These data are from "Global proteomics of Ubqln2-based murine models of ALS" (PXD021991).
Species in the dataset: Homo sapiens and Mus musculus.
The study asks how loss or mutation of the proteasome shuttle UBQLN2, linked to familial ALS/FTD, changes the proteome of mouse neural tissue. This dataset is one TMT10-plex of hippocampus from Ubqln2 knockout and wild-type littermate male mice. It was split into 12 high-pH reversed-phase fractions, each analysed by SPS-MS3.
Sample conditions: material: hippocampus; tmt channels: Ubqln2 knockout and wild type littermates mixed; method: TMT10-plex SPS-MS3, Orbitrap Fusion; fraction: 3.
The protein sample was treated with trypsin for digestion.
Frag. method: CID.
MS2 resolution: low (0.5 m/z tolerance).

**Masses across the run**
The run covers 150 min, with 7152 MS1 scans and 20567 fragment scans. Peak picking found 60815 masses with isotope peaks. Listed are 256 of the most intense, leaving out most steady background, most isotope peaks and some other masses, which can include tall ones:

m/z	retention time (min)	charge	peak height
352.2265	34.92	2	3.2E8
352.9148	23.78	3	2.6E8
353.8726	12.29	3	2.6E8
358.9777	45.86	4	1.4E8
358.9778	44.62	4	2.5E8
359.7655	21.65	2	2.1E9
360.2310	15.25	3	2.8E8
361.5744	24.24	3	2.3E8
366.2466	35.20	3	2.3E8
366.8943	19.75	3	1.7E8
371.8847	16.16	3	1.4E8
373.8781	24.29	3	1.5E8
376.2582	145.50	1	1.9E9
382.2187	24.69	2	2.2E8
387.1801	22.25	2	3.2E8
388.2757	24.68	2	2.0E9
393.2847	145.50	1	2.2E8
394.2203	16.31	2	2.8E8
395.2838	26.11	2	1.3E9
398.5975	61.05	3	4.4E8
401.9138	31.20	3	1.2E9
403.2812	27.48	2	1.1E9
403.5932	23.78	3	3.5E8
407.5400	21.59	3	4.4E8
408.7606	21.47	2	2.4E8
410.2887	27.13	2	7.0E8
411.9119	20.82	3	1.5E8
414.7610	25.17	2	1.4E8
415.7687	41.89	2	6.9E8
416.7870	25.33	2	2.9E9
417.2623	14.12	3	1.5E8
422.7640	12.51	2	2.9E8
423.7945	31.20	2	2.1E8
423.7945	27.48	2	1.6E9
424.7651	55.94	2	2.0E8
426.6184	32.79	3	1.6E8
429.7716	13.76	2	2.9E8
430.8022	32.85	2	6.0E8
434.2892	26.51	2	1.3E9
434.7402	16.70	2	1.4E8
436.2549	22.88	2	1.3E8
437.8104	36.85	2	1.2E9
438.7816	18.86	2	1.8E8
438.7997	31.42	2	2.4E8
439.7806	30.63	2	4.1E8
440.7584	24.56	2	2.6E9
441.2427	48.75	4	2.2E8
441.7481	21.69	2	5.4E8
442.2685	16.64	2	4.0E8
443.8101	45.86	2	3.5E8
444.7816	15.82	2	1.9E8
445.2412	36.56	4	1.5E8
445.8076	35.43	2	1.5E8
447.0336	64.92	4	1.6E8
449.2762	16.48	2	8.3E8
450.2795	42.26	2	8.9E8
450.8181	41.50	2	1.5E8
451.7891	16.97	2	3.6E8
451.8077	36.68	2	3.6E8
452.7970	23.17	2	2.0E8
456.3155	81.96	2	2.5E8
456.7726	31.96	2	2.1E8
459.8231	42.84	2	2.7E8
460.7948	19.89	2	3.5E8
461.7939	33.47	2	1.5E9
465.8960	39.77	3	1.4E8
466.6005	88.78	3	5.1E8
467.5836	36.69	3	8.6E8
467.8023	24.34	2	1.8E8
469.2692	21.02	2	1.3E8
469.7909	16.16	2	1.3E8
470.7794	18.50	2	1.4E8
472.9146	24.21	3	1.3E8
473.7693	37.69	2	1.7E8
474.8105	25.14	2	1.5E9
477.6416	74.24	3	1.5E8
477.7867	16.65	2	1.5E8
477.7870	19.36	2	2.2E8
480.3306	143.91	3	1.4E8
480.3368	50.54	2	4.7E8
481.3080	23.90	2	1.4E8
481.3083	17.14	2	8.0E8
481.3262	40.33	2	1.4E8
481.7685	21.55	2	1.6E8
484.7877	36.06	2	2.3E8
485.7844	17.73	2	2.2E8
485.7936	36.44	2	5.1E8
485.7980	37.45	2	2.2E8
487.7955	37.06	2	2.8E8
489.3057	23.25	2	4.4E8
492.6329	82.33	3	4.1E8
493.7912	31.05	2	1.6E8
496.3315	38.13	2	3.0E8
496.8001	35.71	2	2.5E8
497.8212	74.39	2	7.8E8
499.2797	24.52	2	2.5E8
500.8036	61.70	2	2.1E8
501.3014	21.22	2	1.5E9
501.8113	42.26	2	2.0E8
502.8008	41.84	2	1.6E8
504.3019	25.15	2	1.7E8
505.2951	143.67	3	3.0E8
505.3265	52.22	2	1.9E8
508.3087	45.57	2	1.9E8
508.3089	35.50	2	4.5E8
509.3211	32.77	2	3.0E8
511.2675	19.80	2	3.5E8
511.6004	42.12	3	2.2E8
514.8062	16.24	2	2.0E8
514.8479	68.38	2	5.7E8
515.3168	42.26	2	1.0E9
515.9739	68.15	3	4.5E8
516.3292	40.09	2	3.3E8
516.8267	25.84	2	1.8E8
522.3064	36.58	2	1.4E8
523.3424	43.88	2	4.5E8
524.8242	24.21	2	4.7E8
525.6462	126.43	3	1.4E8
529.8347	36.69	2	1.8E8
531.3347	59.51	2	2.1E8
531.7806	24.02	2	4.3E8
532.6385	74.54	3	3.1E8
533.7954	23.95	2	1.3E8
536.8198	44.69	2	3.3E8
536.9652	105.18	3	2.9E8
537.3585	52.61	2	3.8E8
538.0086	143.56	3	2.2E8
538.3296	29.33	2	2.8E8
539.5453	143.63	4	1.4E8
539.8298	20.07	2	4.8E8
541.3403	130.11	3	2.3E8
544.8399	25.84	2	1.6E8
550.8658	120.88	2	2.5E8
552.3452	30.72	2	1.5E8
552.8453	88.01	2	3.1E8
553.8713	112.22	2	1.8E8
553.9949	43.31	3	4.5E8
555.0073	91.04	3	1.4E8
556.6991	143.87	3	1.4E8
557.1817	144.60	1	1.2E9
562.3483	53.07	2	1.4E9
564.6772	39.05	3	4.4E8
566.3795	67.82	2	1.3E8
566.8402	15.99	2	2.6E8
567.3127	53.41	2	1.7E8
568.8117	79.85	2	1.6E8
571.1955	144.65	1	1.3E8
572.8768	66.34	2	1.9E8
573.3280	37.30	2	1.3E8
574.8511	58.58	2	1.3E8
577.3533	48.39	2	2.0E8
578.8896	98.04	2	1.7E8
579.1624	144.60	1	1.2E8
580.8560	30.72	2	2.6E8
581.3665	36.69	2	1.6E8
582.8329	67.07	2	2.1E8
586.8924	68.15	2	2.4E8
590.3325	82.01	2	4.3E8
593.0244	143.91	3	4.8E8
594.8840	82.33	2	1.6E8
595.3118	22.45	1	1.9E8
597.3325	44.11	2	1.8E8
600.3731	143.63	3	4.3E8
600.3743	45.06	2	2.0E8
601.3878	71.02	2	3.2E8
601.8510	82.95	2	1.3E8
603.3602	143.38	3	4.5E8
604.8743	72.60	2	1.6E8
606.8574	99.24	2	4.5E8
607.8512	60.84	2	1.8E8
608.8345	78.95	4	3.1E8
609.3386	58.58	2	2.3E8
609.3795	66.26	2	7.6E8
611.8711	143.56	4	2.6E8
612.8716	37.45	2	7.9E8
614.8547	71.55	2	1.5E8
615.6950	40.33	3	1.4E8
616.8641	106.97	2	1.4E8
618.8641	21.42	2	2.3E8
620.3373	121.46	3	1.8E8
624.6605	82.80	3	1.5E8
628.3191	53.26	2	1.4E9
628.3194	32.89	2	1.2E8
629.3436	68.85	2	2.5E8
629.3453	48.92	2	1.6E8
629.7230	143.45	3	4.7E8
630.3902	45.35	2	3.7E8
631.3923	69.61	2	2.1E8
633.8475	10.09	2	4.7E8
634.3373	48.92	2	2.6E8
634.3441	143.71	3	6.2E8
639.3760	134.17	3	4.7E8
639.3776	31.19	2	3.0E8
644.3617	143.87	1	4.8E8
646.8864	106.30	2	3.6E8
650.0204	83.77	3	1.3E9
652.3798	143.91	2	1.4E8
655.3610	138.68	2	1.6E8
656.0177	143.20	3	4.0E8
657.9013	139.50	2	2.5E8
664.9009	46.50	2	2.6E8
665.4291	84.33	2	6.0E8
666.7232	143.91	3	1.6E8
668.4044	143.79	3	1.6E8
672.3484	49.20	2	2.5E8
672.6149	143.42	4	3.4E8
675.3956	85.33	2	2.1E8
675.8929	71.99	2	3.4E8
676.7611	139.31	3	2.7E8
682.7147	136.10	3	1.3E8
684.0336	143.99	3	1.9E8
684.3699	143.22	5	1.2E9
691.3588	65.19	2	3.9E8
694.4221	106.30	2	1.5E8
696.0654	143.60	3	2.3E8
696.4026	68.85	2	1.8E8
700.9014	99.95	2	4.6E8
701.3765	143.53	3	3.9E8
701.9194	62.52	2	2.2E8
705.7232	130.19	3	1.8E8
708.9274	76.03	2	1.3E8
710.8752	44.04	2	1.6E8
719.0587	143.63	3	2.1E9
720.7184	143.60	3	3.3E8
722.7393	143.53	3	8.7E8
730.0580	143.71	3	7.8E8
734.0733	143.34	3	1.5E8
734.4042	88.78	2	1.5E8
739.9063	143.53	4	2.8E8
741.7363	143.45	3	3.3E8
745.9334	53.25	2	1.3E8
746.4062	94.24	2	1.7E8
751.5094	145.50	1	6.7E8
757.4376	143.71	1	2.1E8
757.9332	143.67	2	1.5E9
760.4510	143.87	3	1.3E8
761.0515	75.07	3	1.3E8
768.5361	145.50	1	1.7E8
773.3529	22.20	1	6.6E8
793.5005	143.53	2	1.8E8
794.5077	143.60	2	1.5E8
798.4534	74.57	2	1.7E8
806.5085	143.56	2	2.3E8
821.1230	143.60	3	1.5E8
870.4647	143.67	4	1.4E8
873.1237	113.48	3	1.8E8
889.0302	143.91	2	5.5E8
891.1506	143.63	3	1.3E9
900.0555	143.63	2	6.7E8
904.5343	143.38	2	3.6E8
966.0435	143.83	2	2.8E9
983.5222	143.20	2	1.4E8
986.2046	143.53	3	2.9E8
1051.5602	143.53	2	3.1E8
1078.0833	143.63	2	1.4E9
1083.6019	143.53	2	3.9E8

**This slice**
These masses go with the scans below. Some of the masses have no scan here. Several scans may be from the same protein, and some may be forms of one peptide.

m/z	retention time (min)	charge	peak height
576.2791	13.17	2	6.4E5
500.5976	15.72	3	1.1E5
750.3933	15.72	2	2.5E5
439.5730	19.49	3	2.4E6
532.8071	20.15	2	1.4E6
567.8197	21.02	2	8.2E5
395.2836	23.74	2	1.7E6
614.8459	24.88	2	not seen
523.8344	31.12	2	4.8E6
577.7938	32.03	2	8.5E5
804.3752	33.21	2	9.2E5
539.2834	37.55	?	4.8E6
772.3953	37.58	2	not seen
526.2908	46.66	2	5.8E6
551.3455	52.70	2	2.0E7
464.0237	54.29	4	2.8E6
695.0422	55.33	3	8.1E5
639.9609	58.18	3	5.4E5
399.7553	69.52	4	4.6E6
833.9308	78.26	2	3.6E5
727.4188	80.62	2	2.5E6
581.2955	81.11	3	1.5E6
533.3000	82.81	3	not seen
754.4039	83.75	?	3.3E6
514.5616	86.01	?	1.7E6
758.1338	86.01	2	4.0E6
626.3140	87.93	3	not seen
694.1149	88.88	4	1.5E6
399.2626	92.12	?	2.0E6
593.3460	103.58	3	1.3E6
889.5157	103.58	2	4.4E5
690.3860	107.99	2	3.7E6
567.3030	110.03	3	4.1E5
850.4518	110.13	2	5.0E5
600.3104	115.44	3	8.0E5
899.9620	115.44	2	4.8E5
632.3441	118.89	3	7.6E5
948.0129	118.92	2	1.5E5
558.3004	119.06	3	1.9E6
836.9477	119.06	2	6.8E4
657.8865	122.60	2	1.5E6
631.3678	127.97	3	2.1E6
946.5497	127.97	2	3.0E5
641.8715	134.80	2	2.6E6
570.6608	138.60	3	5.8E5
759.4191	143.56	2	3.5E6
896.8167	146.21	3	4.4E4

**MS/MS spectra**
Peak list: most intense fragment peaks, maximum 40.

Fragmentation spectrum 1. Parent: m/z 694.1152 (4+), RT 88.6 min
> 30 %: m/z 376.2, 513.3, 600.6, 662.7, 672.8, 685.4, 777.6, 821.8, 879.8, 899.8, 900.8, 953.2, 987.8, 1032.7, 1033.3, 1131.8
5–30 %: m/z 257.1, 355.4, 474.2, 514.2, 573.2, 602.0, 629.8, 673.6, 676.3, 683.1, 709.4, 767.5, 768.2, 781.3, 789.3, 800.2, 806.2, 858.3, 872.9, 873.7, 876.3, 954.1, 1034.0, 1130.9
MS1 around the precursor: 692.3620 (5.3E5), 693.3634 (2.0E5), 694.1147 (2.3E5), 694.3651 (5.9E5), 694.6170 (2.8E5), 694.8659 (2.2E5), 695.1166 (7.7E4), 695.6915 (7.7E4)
Fragment assignments:
257.1 y2++
355.4 y4++
376.2 y1+
474.2 b2+
513.3 y2+
514.2 y2+ isotope
573.2 b3+
600.6 y14+++
602.0 b10-H2O++
662.7 y16+++
709.4 y4+
767.5 y19+++
777.6 y11++
781.3 b13++
789.3 b5+
858.3 b6-H2O+
876.3 b6+
879.8 b15++
899.8 y14++
953.2 b16++
1032.7 b17++
1130.9 b19++
Hits:
  (tmt)-EDVSESVGTSGQRPVFC(cam)PVHK(tmt)	very high, 99%

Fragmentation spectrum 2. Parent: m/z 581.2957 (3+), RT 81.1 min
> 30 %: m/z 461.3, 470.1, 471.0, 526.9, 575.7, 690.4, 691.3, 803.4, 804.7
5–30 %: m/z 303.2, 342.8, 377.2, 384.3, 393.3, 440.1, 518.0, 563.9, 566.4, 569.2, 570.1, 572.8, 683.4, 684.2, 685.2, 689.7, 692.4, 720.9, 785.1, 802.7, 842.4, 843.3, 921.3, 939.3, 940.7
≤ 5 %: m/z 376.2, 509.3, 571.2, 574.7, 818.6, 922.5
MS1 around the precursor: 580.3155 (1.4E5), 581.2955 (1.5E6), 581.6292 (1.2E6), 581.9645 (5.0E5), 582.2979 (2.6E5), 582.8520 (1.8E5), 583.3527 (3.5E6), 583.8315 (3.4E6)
Fragment assignments:
303.2 y2+
342.8 y5++
377.2 b1+
393.3 y6++
440.1 y3+
470.1 y8++
526.9 y9++
569.2 y4+
683.4 y12++
684.2 y5+
685.2 y5+ isotope
690.4 b4+
691.3 b4+ isotope
803.4 b5+
842.4 y7+
843.3 y7+ isotope
921.3 y8-H2O+
939.3 y8+
Hits:
  (tmt)-FPTDLPGTDEHQR	very high, 99%

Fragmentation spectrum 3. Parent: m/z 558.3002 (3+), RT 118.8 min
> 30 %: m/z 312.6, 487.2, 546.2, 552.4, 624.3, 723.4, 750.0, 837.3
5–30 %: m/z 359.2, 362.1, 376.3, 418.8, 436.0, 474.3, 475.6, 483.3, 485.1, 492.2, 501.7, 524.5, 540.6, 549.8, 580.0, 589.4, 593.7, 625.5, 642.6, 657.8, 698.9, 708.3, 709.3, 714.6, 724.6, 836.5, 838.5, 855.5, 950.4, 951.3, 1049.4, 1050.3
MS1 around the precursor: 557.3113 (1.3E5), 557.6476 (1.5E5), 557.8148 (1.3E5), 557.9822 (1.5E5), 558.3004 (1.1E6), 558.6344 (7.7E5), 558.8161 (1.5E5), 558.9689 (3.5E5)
Fragment assignments:
312.6 y5++
359.2 y3+
362.1 y6++
418.8 y7++
474.3 b2-H2O+ or y8-H2O++
475.6 b6++
483.3 y8++
487.2 y4+
492.2 b2+
552.4 prec-H2O+++
593.7 b8++
624.3 y5+
625.5 y5+ isotope
657.8 b9++
708.3 b4+
709.3 b4+ isotope
714.6 b10++
723.4 y6+
724.6 y6+ isotope
750.0 b11++
836.5 y7+
837.3 b5+
838.5 b5+ isotope
950.4 b6+
951.3 b6+ isotope
1049.4 b7+
1050.3 b7+ isotope
Hits:
  (tmt)-DFSEELVHQLAR	very high, 99%

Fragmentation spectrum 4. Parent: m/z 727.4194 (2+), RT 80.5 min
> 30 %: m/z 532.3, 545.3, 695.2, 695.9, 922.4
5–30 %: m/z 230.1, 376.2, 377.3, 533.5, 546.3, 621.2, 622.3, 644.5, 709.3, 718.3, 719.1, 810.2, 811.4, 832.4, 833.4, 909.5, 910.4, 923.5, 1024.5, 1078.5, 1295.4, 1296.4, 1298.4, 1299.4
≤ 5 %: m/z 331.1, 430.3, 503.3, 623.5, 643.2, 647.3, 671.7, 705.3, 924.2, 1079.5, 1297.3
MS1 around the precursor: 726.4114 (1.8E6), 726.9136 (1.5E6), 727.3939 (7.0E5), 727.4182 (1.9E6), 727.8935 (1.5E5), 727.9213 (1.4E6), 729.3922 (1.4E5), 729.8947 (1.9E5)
Fragment assignments:
331.1 b1+
376.2 y1+
430.3 b2+
532.3 y3+
533.5 y3+ isotope
545.3 b3+
546.3 b3+ isotope
644.5 b4+
647.3 y4+
718.3 prec-H2O++
810.2 y5+
811.4 y5+ isotope
909.5 y6+
910.4 y6+ isotope
922.4 b6+
923.5 b6+ isotope
1024.5 y7+
1078.5 b8+
1079.5 b8+ isotope
Hits:
  (tmt)-TVDVYDGVK(tmt)	very high, 99%

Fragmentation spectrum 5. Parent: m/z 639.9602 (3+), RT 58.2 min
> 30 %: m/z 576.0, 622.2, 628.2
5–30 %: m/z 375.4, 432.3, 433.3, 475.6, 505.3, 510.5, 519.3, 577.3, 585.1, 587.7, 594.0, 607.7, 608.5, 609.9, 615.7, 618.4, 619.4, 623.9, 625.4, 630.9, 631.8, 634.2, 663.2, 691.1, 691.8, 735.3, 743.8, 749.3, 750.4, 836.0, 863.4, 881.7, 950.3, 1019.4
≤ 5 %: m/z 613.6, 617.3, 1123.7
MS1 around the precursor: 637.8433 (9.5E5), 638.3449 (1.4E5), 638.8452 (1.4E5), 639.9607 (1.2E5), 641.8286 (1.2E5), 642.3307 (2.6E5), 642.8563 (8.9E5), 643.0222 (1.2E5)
Fragment assignments:
432.3 y4+
519.3 y5+
576.0 b8-H2O++ or y6+
585.1 b8++
618.4 b3+
619.4 b9-H2O++
628.2 b9++
634.2 prec-H2O+++
743.8 b12++
749.3 b4+
750.4 y8+
863.4 b5+
1019.4 b7-H2O+
Hits:
  (tmt)-EQMMNSSMSSGSGSLR	very high, 99%

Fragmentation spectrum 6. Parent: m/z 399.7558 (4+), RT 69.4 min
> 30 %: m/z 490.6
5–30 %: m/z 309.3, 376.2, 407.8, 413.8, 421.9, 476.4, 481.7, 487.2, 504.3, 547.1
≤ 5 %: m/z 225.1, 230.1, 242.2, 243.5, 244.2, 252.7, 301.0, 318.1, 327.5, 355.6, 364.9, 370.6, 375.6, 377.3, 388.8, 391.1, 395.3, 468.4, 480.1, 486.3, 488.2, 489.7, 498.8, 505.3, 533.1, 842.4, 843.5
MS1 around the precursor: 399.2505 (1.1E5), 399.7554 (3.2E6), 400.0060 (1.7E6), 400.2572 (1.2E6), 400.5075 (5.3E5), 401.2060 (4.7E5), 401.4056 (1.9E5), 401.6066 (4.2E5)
Fragment assignments:
309.3 y3++
376.2 y1+
377.3 y1+ isotope
421.9 b5++
481.7 b6-H2O++ or b6-NH3++
487.2 y2-NH3+
488.2 y2-NH3+ isotope
490.6 b6++
504.3 y2+
505.3 y2+ isotope
547.1 b7++
Hits:
  (tmt)-RLTLEHIQK(tmt)	very high, 99%

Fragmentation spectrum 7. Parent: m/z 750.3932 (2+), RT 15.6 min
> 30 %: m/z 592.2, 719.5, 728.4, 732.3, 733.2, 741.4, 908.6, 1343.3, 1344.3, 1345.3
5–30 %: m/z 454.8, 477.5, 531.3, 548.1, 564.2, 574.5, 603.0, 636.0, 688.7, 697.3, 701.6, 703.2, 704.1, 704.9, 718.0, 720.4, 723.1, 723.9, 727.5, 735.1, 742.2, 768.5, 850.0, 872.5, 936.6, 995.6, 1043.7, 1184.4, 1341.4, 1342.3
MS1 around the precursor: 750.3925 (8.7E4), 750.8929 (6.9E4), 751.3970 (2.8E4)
Fragment assignments:
454.8 y6++
477.5 a3+
564.2 y3+ or a4+
574.5 b4-H2O+
592.2 b4+ or y9++
741.4 prec-H2O++
908.6 y6+
936.6 b7+
995.6 y7+
Hits:
  (tmt)-SSTSPC(cam)STSK(tmt)	high, 90%

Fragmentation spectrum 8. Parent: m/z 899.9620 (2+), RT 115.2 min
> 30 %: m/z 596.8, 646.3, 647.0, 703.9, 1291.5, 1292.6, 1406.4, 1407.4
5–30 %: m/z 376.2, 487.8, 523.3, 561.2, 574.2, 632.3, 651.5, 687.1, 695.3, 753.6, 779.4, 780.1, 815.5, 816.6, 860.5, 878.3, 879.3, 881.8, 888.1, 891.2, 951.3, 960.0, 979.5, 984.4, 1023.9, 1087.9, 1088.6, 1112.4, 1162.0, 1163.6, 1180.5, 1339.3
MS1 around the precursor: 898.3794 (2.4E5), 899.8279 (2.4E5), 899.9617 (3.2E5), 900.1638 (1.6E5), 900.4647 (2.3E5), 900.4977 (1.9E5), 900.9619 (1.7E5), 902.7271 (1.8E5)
Fragment assignments:
574.2 b3+
815.5 b5+
816.6 b5+ isotope
891.2 prec-H2O++
984.4 y9+
1112.4 y10+
1163.6 b9+
1339.3 y12+
Hits:
  (tmt)-MVNLQSGGFSC(cam)TIR	high, 90%

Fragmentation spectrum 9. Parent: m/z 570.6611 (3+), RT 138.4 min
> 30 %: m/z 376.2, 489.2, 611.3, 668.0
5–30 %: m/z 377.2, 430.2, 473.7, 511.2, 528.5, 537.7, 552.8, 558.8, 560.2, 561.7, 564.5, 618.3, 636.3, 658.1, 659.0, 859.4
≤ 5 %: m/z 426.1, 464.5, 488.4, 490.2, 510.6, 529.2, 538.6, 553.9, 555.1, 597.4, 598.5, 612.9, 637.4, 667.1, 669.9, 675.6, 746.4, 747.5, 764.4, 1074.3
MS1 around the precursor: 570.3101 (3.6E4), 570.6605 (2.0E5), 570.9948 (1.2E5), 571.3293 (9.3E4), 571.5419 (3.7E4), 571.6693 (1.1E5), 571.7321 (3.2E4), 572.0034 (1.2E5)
Fragment assignments:
376.2 y1+
377.2 y1+ isotope
430.2 b5++
473.7 b6++ or y6-H2O++
489.2 b2+ or y2+
537.7 b7++
564.5 prec-H2O+++
611.3 y8++ or b8++
618.3 b3+
636.3 y3+
637.4 y3+ isotope
659.0 b9-H2O++
668.0 b9++
764.4 y4+
859.4 b5+
1074.3 b7+
Hits:
  (tmt)-QMEQISQFLK(tmt)	very high, 99%

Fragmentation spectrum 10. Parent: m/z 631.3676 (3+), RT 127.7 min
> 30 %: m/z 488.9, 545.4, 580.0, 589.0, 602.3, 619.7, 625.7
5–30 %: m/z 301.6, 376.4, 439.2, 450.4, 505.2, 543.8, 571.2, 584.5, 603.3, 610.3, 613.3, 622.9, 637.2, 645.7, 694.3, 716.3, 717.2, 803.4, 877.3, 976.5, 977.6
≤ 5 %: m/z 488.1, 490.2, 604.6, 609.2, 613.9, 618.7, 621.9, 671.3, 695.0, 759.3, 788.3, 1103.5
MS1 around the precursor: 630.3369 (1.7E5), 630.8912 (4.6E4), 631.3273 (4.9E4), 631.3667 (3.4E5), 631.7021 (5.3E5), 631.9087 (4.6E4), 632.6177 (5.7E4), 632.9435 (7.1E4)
Fragment assignments:
301.6 y3++
376.4 y1+
439.2 b7++
488.9 b8++
505.2 y2+
543.8 y8++
545.4 b9++
580.0 b10-H2O++
589.0 b10++
602.3 y3+
603.3 y3+ isotope
694.3 b12++
716.3 y4+
717.2 y4+ isotope
803.4 y5+
877.3 b7+
976.5 b8+
977.6 b8+ isotope
Hits:
  (tmt)-AIGTAYAVLSNPEK(tmt)	very high, 99%

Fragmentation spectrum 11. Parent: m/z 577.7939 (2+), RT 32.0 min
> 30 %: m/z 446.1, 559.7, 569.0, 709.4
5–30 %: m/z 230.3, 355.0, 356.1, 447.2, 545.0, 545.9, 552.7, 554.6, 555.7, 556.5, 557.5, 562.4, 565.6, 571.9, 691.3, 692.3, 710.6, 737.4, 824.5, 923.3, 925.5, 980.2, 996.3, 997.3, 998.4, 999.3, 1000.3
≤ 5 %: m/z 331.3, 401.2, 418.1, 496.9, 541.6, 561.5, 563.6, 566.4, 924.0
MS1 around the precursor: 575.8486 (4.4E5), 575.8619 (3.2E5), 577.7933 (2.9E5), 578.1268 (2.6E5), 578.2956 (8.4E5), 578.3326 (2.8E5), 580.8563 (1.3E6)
Fragment assignments:
331.3 b1+
355.0 y5++
401.2 y3-NH3+
446.1 b2+
447.2 b2+ isotope
569.0 prec-H2O++
691.3 y5-H2O+
709.4 y5+
737.4 b4+
923.3 b5+
980.2 b6+
Hits:
  (tmt)-TDQYWGR	high, 95%

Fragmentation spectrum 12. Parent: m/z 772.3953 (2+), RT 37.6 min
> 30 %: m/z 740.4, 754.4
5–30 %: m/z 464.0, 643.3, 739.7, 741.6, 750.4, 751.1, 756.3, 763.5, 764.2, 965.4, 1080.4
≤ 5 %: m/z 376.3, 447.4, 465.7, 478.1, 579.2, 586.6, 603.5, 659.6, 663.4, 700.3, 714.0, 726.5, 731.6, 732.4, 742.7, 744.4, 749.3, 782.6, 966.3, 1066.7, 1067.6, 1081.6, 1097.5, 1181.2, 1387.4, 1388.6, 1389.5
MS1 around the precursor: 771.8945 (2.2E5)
Fragment assignments:
464.0 y4+
478.1 b2+
1080.4 b8+
Hits:
  (tmt)-TFTPSTTDTSTR	high, 90%

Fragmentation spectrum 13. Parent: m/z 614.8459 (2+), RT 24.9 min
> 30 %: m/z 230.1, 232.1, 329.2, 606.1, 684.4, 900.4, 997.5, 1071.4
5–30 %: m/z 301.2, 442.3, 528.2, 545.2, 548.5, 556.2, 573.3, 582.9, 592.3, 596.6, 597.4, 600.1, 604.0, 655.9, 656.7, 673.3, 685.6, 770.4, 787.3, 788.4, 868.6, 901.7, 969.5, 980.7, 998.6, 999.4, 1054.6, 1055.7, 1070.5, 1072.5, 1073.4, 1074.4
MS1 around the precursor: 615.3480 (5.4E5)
Fragment assignments:
232.1 y2+
301.2 a1+
329.2 b1+
442.3 b2+
528.2 y5-NH3+ or a3+
545.2 y5+
556.2 b3+
606.1 prec-H2O++
673.3 y6+
684.4 b4+
770.4 y7-NH3+
787.3 y7+
788.4 y7+ isotope
868.6 b6+
900.4 y8+
969.5 a7+
980.7 b7-NH3+
997.5 b7+
998.6 b7+ isotope
1054.6 b8+
1055.7 b8+ isotope
Hits:
  (tmt)-VLNQPSEGR	very high, 99%

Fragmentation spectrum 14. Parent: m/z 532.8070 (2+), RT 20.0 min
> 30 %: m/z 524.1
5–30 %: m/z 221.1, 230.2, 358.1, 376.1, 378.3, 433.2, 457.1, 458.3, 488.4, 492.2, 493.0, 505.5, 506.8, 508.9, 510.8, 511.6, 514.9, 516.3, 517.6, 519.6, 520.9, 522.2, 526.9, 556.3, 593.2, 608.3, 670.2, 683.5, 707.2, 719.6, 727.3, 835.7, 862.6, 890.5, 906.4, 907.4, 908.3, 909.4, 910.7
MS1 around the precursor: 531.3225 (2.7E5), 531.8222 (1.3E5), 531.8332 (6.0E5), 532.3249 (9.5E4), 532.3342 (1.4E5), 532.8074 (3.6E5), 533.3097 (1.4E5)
Fragment assignments:
358.1 b1+
457.1 b2+
492.2 y4-NH3+
524.1 prec-H2O++
556.3 b3+
608.3 y5+
670.2 b4+
707.2 y6+
727.3 b5+
890.5 b6+
Hits:
  (tmt)-QVVNGYR	very high, 99%

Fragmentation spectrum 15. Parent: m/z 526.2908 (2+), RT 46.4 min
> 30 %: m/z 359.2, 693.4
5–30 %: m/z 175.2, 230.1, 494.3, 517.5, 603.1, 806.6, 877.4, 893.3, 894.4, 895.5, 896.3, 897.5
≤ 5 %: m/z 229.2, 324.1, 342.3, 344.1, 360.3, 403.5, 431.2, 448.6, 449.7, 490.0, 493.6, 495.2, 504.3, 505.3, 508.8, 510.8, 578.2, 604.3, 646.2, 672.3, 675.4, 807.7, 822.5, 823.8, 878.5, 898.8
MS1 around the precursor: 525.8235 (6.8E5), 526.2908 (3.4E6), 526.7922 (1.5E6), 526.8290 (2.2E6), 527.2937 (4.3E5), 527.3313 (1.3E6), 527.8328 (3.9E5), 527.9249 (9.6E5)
Fragment assignments:
175.2 y1+
342.3 y3-NH3+
359.2 y3+
360.3 y3+ isotope
431.2 b2+
517.5 prec-H2O++
578.2 b3+
675.4 b4-H2O+
693.4 b4+
806.6 b5+
807.7 b5+ isotope
877.4 b6+
878.5 b6+ isotope
Hits:
  (tmt)-SNFDLAR	high, 90%

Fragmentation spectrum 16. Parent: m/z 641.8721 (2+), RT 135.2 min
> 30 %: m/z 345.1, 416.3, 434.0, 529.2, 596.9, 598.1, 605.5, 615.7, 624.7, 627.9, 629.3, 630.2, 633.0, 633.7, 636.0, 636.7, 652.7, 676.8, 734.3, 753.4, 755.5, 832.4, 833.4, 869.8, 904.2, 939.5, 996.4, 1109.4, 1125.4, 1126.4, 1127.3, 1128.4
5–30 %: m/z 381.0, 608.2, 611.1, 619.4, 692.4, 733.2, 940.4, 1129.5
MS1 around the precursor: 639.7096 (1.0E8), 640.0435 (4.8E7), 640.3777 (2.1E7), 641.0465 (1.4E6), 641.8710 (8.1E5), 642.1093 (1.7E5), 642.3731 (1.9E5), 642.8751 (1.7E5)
Fragment assignments:
345.1 b1+
416.3 b2+
529.2 b3+
633.0 prec-H2O++
733.2 b5+
832.4 b6+
Hits:
  (tmt)-DALFGVYIR	high, 90%

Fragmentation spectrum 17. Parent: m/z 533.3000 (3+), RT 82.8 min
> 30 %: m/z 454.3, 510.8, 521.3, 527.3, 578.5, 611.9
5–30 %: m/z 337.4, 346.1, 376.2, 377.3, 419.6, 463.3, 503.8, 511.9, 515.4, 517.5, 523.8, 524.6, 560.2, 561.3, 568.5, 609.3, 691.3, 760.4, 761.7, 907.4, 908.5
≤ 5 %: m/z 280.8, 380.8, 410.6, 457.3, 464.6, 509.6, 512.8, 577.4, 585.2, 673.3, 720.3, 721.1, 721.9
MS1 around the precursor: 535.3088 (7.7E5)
Fragment assignments:
376.2 y1+
377.3 y1+ isotope
380.8 b5++
419.6 y5++
454.3 b6++
463.3 y2+
503.8 y7-H2O++
510.8 b7++
527.3 prec-H2O+++
568.5 b8++
611.9 b9++
673.3 y4-H2O+
691.3 y4+
760.4 b5+
907.4 b6+
908.5 b6+ isotope
Hits:
  (tmt)-QESSVFLDSK(tmt)	very high, 99%

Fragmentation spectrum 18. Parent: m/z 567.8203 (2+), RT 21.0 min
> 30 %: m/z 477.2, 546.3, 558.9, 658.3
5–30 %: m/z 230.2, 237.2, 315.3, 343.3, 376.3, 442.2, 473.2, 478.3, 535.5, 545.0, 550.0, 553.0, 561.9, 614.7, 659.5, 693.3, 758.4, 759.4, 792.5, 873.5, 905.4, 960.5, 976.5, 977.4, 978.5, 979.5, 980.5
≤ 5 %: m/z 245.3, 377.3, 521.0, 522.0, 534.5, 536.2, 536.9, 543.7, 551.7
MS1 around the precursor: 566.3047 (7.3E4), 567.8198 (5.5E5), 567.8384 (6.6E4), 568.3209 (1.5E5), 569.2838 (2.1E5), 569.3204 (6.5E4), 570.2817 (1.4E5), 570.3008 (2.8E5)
Fragment assignments:
230.2 y4-H2O++
315.3 a1+
343.3 b1+
376.3 y3+
442.2 b2+
477.2 y4+
478.3 y4+ isotope
558.9 prec-H2O++
658.3 b4+
693.3 y6+
792.5 y7+
873.5 b6+
960.5 b7+
Hits:
  (tmt)-IVTDTNSR	very high, 99%

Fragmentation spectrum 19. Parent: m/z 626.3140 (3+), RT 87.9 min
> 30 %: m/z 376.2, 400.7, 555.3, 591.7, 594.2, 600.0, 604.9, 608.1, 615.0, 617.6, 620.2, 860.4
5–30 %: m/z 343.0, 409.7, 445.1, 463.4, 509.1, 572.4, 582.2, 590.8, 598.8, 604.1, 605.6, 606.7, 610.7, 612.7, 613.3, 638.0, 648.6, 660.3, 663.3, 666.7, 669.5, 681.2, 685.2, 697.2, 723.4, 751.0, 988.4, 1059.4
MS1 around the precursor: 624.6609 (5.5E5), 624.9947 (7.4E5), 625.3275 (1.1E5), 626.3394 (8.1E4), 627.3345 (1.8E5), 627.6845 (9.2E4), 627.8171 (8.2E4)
Fragment assignments:
409.7 b6++
445.1 b7++
509.1 b8++
582.2 y4+
590.8 b9++
594.2 b4+
598.8 y9++
620.2 prec-H2O+++
648.6 b10++
663.3 b5-H2O+
681.2 b5+
697.2 y5+
860.4 y6+
988.4 y7+
1059.4 y8+
Hits:
  (tmt)-GLPPSHAQYDFMER	very high, 99%

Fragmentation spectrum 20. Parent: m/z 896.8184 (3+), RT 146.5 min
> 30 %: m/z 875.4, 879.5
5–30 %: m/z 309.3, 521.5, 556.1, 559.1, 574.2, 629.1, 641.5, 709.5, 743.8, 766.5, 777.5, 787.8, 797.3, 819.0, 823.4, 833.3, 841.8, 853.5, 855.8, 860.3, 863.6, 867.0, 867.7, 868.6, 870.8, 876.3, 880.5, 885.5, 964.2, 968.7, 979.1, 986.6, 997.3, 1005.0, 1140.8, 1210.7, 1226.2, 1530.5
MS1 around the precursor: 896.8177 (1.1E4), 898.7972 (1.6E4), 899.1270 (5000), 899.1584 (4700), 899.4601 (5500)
Fragment assignments: no assignments
Hits: none found

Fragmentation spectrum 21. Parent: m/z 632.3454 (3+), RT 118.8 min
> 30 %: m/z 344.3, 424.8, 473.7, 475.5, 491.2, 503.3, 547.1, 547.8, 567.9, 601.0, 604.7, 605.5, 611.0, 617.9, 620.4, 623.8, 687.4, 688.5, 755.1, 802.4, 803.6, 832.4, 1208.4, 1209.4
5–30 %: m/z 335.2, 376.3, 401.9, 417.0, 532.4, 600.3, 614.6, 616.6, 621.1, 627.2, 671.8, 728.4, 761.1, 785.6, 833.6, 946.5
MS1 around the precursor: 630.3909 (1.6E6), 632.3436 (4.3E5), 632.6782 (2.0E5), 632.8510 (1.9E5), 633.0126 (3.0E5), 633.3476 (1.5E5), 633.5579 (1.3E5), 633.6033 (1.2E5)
Fragment assignments:
344.3 y4++
376.3 y1+
401.9 y5++
417.0 b6++
473.7 b7++
475.5 y6++
491.2 y2+
503.3 b3+
532.4 y7++
547.1 b8++
604.7 b9++
687.4 y4+
688.5 y4+ isotope
802.4 y5+
832.4 b6+
833.6 b6+ isotope
946.5 b7+
Hits:
  (tmt)-VSSESINFDPVDK(tmt)	very high, 99%

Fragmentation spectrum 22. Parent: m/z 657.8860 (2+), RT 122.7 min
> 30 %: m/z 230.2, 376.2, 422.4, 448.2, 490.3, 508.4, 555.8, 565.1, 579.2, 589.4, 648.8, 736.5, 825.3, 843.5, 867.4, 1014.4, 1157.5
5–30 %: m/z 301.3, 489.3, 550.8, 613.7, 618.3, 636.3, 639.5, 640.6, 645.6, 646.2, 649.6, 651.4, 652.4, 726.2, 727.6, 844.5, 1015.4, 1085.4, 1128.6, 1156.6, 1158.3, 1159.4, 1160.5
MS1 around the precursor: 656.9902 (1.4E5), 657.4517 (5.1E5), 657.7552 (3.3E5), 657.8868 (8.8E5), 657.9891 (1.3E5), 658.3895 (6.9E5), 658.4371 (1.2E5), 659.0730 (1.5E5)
Fragment assignments:
301.3 b1+
376.2 y1+
448.2 b2+
490.3 y2+
579.2 b3+
589.4 y3+
648.8 prec-H2O++
726.2 b4+
736.5 y4+
825.3 b5+
867.4 y5+
1014.4 y6+
1015.4 y6+ isotope
Hits:
  (tmt)-AFMFVNK(tmt)	very high, 99%

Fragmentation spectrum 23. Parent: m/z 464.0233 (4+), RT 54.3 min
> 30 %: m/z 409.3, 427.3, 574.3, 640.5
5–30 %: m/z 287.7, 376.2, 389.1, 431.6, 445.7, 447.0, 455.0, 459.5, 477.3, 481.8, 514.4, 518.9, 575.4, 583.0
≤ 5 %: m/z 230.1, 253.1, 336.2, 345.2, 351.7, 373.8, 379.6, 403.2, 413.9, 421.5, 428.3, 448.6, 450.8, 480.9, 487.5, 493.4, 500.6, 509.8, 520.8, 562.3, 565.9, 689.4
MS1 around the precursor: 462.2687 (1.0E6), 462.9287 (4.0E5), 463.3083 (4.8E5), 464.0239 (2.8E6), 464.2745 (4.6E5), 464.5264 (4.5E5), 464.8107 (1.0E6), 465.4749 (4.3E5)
Fragment assignments:
287.7 y3++
376.2 y1+
389.1 b6+++
409.3 b3++
427.3 b7+++
477.3 y2+
514.4 b5++
518.9 y7++
574.3 y3+
575.4 y3+ isotope
583.0 b6++
640.5 b7++
689.4 y4+
Hits:
  (tmt)-K(tmt)DDPLHDPTK(tmt)	very high, 99%

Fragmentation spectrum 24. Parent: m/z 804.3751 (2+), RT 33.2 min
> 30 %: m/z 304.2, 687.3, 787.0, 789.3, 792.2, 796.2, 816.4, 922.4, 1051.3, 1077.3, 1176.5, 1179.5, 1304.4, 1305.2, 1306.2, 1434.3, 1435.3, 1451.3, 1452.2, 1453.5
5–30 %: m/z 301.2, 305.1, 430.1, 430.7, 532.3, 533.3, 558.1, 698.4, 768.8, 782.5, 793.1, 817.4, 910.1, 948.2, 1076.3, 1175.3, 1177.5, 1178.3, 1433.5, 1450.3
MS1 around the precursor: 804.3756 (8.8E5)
Fragment assignments:
301.2 b1+
304.2 y2+
430.1 b2+
532.3 y4+
558.1 b3+
687.3 b4+
792.2 y6+
796.2 prec-NH3++
816.4 b5+
817.4 b5+ isotope
1076.3 b7+
1175.3 b8+
1178.3 y9+
1304.4 b9+
1433.5 b10+
Hits:
  (tmt)-AEQEEMEVEER	very high, 99%

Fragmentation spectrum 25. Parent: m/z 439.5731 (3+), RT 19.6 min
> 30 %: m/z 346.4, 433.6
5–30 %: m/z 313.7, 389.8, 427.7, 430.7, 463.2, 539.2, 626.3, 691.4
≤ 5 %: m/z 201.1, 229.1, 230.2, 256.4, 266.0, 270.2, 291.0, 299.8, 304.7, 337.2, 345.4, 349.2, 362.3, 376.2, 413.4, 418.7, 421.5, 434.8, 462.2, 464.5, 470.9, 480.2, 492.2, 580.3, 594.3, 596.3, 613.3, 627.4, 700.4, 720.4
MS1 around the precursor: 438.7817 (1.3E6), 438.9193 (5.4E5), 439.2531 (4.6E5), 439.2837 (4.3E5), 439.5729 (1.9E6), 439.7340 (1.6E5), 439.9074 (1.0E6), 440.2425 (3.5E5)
Fragment assignments:
270.2 b3++
313.7 b4++
337.2 y4-H2O++
346.4 y4++
376.2 y1+
389.8 y5++
427.7 b6++
433.6 prec-H2O+++
463.2 y2+
539.2 b3+
594.3 y3+
626.3 b4+
627.4 b4+ isotope
691.4 y4+
Hits:
  (tmt)-DGHSPMSK(tmt)	very high, 99%

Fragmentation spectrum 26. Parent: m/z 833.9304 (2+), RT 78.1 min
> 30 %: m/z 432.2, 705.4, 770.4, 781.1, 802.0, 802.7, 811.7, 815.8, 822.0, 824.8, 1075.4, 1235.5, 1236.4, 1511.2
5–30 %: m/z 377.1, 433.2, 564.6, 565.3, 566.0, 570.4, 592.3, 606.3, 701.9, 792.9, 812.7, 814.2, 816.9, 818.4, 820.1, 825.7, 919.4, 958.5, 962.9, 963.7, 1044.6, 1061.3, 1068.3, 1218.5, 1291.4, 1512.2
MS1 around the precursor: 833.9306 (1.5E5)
Fragment assignments:
432.2 b2+
592.3 b3+
606.3 y3+
705.4 y4+
824.8 prec-H2O++
1061.3 b7+
1075.4 y7+
1218.5 y8-NH3+
1235.5 y8+
1236.4 y8+ isotope
1291.4 b9+
Hits:
  (tmt)-SDC(cam)PSWVTEK(tmt)	high, 95%

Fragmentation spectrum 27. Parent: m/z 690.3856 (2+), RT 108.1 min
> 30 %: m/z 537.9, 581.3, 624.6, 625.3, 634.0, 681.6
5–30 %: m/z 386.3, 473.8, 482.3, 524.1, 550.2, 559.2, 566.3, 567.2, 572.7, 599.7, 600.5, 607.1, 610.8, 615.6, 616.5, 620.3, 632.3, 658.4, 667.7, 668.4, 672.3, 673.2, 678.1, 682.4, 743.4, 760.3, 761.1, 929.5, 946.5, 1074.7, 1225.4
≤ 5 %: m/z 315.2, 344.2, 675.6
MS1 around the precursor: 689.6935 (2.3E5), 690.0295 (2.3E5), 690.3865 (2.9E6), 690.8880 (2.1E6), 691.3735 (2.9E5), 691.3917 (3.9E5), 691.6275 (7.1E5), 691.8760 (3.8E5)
Fragment assignments:
386.3 b1+
473.8 b5++
537.9 b6++
581.3 b7++
620.3 y5+
625.3 b8++
632.3 b3+
681.6 prec-H2O++
743.4 b4-NH3+
760.3 b4+
929.5 b5-NH3+
946.5 b5+
1074.7 b6+
Hits:
  (tmt)-RFVQWQSSI	very high, 99%

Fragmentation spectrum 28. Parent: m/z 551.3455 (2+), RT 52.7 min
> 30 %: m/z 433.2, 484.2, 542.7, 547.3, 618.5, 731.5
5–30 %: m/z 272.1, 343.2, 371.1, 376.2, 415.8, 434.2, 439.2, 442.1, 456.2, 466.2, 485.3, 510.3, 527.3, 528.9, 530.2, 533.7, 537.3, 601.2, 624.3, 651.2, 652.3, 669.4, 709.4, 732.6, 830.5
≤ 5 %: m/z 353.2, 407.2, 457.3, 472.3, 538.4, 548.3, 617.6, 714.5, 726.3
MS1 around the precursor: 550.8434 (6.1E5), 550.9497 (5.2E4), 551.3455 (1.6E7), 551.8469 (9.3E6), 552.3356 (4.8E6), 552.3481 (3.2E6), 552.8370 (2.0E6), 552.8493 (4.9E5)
Fragment assignments:
272.1 b3+
343.2 a4+
353.2 b4-H2O+
371.1 b4+
376.2 y1+
415.8 y6++
433.2 y2+
434.2 y2+ isotope
466.2 b5-H2O+
472.3 y7++
484.2 b5+
485.3 b5+ isotope
527.3 a6+
537.3 b6-H2O+
538.4 b6-H2O+ isotope
542.7 prec-H2O++
547.3 y3+
548.3 y3+ isotope
601.2 y4-NH3+
618.5 y4+
652.3 b7-NH3+
669.4 b7+
709.4 b8-NH3+
714.5 y5-NH3+
726.3 b8+
731.5 y5+
732.6 y5+ isotope
830.5 y6+
Hits:
  TGIVLANGK(tmt)	very high, 99%

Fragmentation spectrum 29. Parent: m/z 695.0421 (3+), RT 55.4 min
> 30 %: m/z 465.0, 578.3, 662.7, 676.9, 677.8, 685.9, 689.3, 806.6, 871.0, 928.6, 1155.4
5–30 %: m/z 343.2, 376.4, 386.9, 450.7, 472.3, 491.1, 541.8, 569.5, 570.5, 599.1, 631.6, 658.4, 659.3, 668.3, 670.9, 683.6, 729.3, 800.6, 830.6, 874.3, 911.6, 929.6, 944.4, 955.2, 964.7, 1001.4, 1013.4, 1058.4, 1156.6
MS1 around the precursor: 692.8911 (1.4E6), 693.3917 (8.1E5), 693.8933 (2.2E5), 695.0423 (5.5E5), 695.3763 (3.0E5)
Fragment assignments:
343.2 y3+
465.0 b6++
472.3 y4+
541.8 b8++
570.5 b9++
578.3 y13++
599.1 b10++
658.4 y6+
659.3 y6+ isotope
689.3 prec-H2O+++
729.3 y7+
800.6 b5+
806.6 b15++
830.6 y8+
871.0 b16++
911.6 b6-NH3+
928.6 b6+
929.6 b6+ isotope
944.4 y10+
955.2 b18++
1001.4 y11+
1058.4 y12+
1155.4 y13+
1156.6 y13+ isotope
Hits:
  (tmt)-RTLSLQPGGGGTAGEEAPR	very high, 99%

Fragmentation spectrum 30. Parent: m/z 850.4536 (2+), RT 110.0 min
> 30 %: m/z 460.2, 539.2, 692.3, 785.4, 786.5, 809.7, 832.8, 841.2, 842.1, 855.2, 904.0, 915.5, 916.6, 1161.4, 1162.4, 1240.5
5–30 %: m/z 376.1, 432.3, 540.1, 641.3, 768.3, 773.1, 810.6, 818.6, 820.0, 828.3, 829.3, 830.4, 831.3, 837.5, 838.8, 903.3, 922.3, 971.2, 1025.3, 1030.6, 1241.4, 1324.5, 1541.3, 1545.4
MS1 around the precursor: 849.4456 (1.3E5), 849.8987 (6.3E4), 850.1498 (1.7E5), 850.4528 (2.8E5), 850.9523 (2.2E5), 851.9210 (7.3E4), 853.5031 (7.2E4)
Fragment assignments:
376.1 y1+
432.3 a2+
460.2 b2+
539.2 y2+
540.1 y2+ isotope
768.3 y4+
785.4 b5+
786.5 b5+ isotope
841.2 prec-H2O++
915.5 y5+
916.6 y5+ isotope
1030.6 y6+
1161.4 b8+
1162.4 b8+ isotope
1240.5 y8+
1241.4 y8+ isotope
1324.5 b9+
Hits:
  (tmt)-TEPLDFNDYK(tmt)	very high, 99%

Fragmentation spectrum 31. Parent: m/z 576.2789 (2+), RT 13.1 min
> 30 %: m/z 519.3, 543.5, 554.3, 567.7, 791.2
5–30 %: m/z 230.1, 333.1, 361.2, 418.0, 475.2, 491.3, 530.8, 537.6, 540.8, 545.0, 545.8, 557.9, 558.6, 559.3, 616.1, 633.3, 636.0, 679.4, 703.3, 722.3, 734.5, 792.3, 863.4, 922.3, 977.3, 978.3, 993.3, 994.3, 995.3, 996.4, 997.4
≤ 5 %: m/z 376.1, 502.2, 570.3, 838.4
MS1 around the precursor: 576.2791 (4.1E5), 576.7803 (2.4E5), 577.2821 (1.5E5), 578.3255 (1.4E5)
Fragment assignments:
333.1 a1+
361.2 b1+
418.0 b2+
491.3 a3+
502.2 b3-NH3+
519.3 b3+
567.7 prec-H2O++
633.3 y5+
703.3 b5+
734.5 y6+
791.2 y7+
792.3 y7+ isotope
863.4 b6+
977.3 b7+
978.3 b7+ isotope
Hits:
  (tmt)-MGTPSC(cam)NR	very high, 99%

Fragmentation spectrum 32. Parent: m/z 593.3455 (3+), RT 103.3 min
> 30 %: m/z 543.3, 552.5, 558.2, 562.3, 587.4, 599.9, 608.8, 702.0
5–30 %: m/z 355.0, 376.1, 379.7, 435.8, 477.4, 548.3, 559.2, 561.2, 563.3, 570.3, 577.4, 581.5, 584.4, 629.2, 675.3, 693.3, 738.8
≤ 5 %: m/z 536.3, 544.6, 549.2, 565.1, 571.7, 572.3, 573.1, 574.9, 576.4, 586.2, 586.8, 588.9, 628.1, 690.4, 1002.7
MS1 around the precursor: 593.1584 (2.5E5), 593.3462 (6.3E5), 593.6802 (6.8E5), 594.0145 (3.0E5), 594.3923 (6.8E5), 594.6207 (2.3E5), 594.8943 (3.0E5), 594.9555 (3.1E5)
Fragment assignments:
376.1 y1+
543.3 b9-H2O++
552.5 b9++
558.2 b3+
559.2 b3+ isotope
562.3 y2+
563.3 y2+ isotope
587.4 prec-H2O+++
599.9 b10-H2O++
608.8 b10++
629.2 b4+
675.3 y3+
702.0 b11++
Hits:
  (tmt)-VQTATSANTLWK(tmt)	very high, 99%

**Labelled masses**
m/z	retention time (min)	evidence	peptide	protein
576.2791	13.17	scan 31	(tmt)-MGTPSC(cam)NR	Dnajb12
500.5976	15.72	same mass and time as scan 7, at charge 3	(tmt)-SSTSPC(cam)STSK(tmt)	Ncor1
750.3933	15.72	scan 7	(tmt)-SSTSPC(cam)STSK(tmt)	Ncor1
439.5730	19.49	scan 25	(tmt)-DGHSPMSK(tmt)	Map1a
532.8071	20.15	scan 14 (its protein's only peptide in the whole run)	(tmt)-QVVNGYR	Ctsl (rests on one peptide)
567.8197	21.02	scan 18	(tmt)-IVTDTNSR	Arhgap17
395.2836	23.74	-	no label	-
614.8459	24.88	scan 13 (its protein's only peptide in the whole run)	(tmt)-VLNQPSEGR	Ddn (rests on one peptide)
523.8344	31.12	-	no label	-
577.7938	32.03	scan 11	(tmt)-TDQYWGR	Ctsb
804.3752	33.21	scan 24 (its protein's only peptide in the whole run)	(tmt)-AEQEEMEVEER	Pip4k2b (rests on one peptide)
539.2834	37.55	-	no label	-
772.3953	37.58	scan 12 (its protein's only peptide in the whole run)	(tmt)-TFTPSTTDTSTR	C5ar1 (rests on one peptide)
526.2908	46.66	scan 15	(tmt)-SNFDLAR	Nf1
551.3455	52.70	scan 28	TGIVLANGK(tmt)	Map1a
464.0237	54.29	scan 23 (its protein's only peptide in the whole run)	(tmt)-K(tmt)DDPLHDPTK(tmt)	Shisa9 (rests on one peptide)
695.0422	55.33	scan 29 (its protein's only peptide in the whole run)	(tmt)-RTLSLQPGGGGTAGEEAPR	Adgrb2 (rests on one peptide)
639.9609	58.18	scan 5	(tmt)-EQMMNSSMSSGSGSLR	Dlg3
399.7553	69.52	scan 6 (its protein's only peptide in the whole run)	(tmt)-RLTLEHIQK(tmt)	Brsk2 (rests on one peptide)
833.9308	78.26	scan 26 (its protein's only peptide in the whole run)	(tmt)-SDC(cam)PSWVTEK(tmt)	Scaf11 (rests on one peptide)
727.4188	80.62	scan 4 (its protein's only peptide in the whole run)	(tmt)-TVDVYDGVK(tmt)	Klhl3 (rests on one peptide)
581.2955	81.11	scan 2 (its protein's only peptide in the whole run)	(tmt)-FPTDLPGTDEHQR	Kcnb2 (rests on one peptide)
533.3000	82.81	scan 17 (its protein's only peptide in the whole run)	(tmt)-QESSVFLDSK(tmt)	Acap2 (rests on one peptide)
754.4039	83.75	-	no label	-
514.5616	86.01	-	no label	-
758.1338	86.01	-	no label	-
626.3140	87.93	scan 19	(tmt)-GLPPSHAQYDFMER	Tenm2
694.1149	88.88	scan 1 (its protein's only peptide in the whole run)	(tmt)-EDVSESVGTSGQRPVFC(cam)PVHK(tmt)	Trim33 (rests on one peptide)
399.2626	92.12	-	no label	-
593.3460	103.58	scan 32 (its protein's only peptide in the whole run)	(tmt)-VQTATSANTLWK(tmt)	Asap2 (rests on one peptide)
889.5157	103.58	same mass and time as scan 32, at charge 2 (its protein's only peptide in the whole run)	(tmt)-VQTATSANTLWK(tmt)	Asap2 (rests on one peptide)
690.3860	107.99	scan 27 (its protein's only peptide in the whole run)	(tmt)-RFVQWQSSI	Ttyh1 (rests on one peptide)
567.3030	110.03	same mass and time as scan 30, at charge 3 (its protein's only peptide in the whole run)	(tmt)-TEPLDFNDYK(tmt)	Zeb2 (rests on one peptide)
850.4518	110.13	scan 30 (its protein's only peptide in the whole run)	(tmt)-TEPLDFNDYK(tmt)	Zeb2 (rests on one peptide)
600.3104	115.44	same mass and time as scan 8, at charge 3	(tmt)-MVNLQSGGFSC(cam)TIR	Tenm2
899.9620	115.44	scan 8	(tmt)-MVNLQSGGFSC(cam)TIR	Tenm2
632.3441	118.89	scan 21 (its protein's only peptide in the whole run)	(tmt)-VSSESINFDPVDK(tmt)	Il6st (rests on one peptide)
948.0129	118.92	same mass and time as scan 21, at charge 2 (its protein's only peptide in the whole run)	(tmt)-VSSESINFDPVDK(tmt)	Il6st (rests on one peptide)
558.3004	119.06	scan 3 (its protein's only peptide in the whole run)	(tmt)-DFSEELVHQLAR	Fez1 (rests on one peptide)
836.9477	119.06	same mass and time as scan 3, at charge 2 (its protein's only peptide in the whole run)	(tmt)-DFSEELVHQLAR	Fez1 (rests on one peptide)
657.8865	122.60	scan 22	(tmt)-AFMFVNK(tmt)	Spart
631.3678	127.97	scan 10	(tmt)-AIGTAYAVLSNPEK(tmt)	Dnajb12
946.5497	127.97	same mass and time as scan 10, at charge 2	(tmt)-AIGTAYAVLSNPEK(tmt)	Dnajb12
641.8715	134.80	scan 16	(tmt)-DALFGVYIR	Tenm2
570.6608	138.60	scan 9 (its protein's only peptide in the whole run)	(tmt)-QMEQISQFLK(tmt)	Tagln3 (rests on one peptide)
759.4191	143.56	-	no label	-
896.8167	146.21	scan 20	no label	-

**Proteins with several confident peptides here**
- Scans 8, 16 and 19: 3 peptides of Teneurin-2 (Tenm2, Q9WTS5). These scans cover residues 488-496, 498-511 and 2041-2054 of its 2764 residues.
- Scans 10 and 31: 2 peptides of DnaJ homolog subfamily B member 12 (Dnajb12, Q9QYI4). These scans cover residues 154-167 and 359-366 of its 376 residues.
- Scans 25 and 28: 2 peptides of Microtubule-associated protein 1A (Map1a, Q9QYR6). These scans cover residues 227-235 and 2634-2641 of its 2776 residues.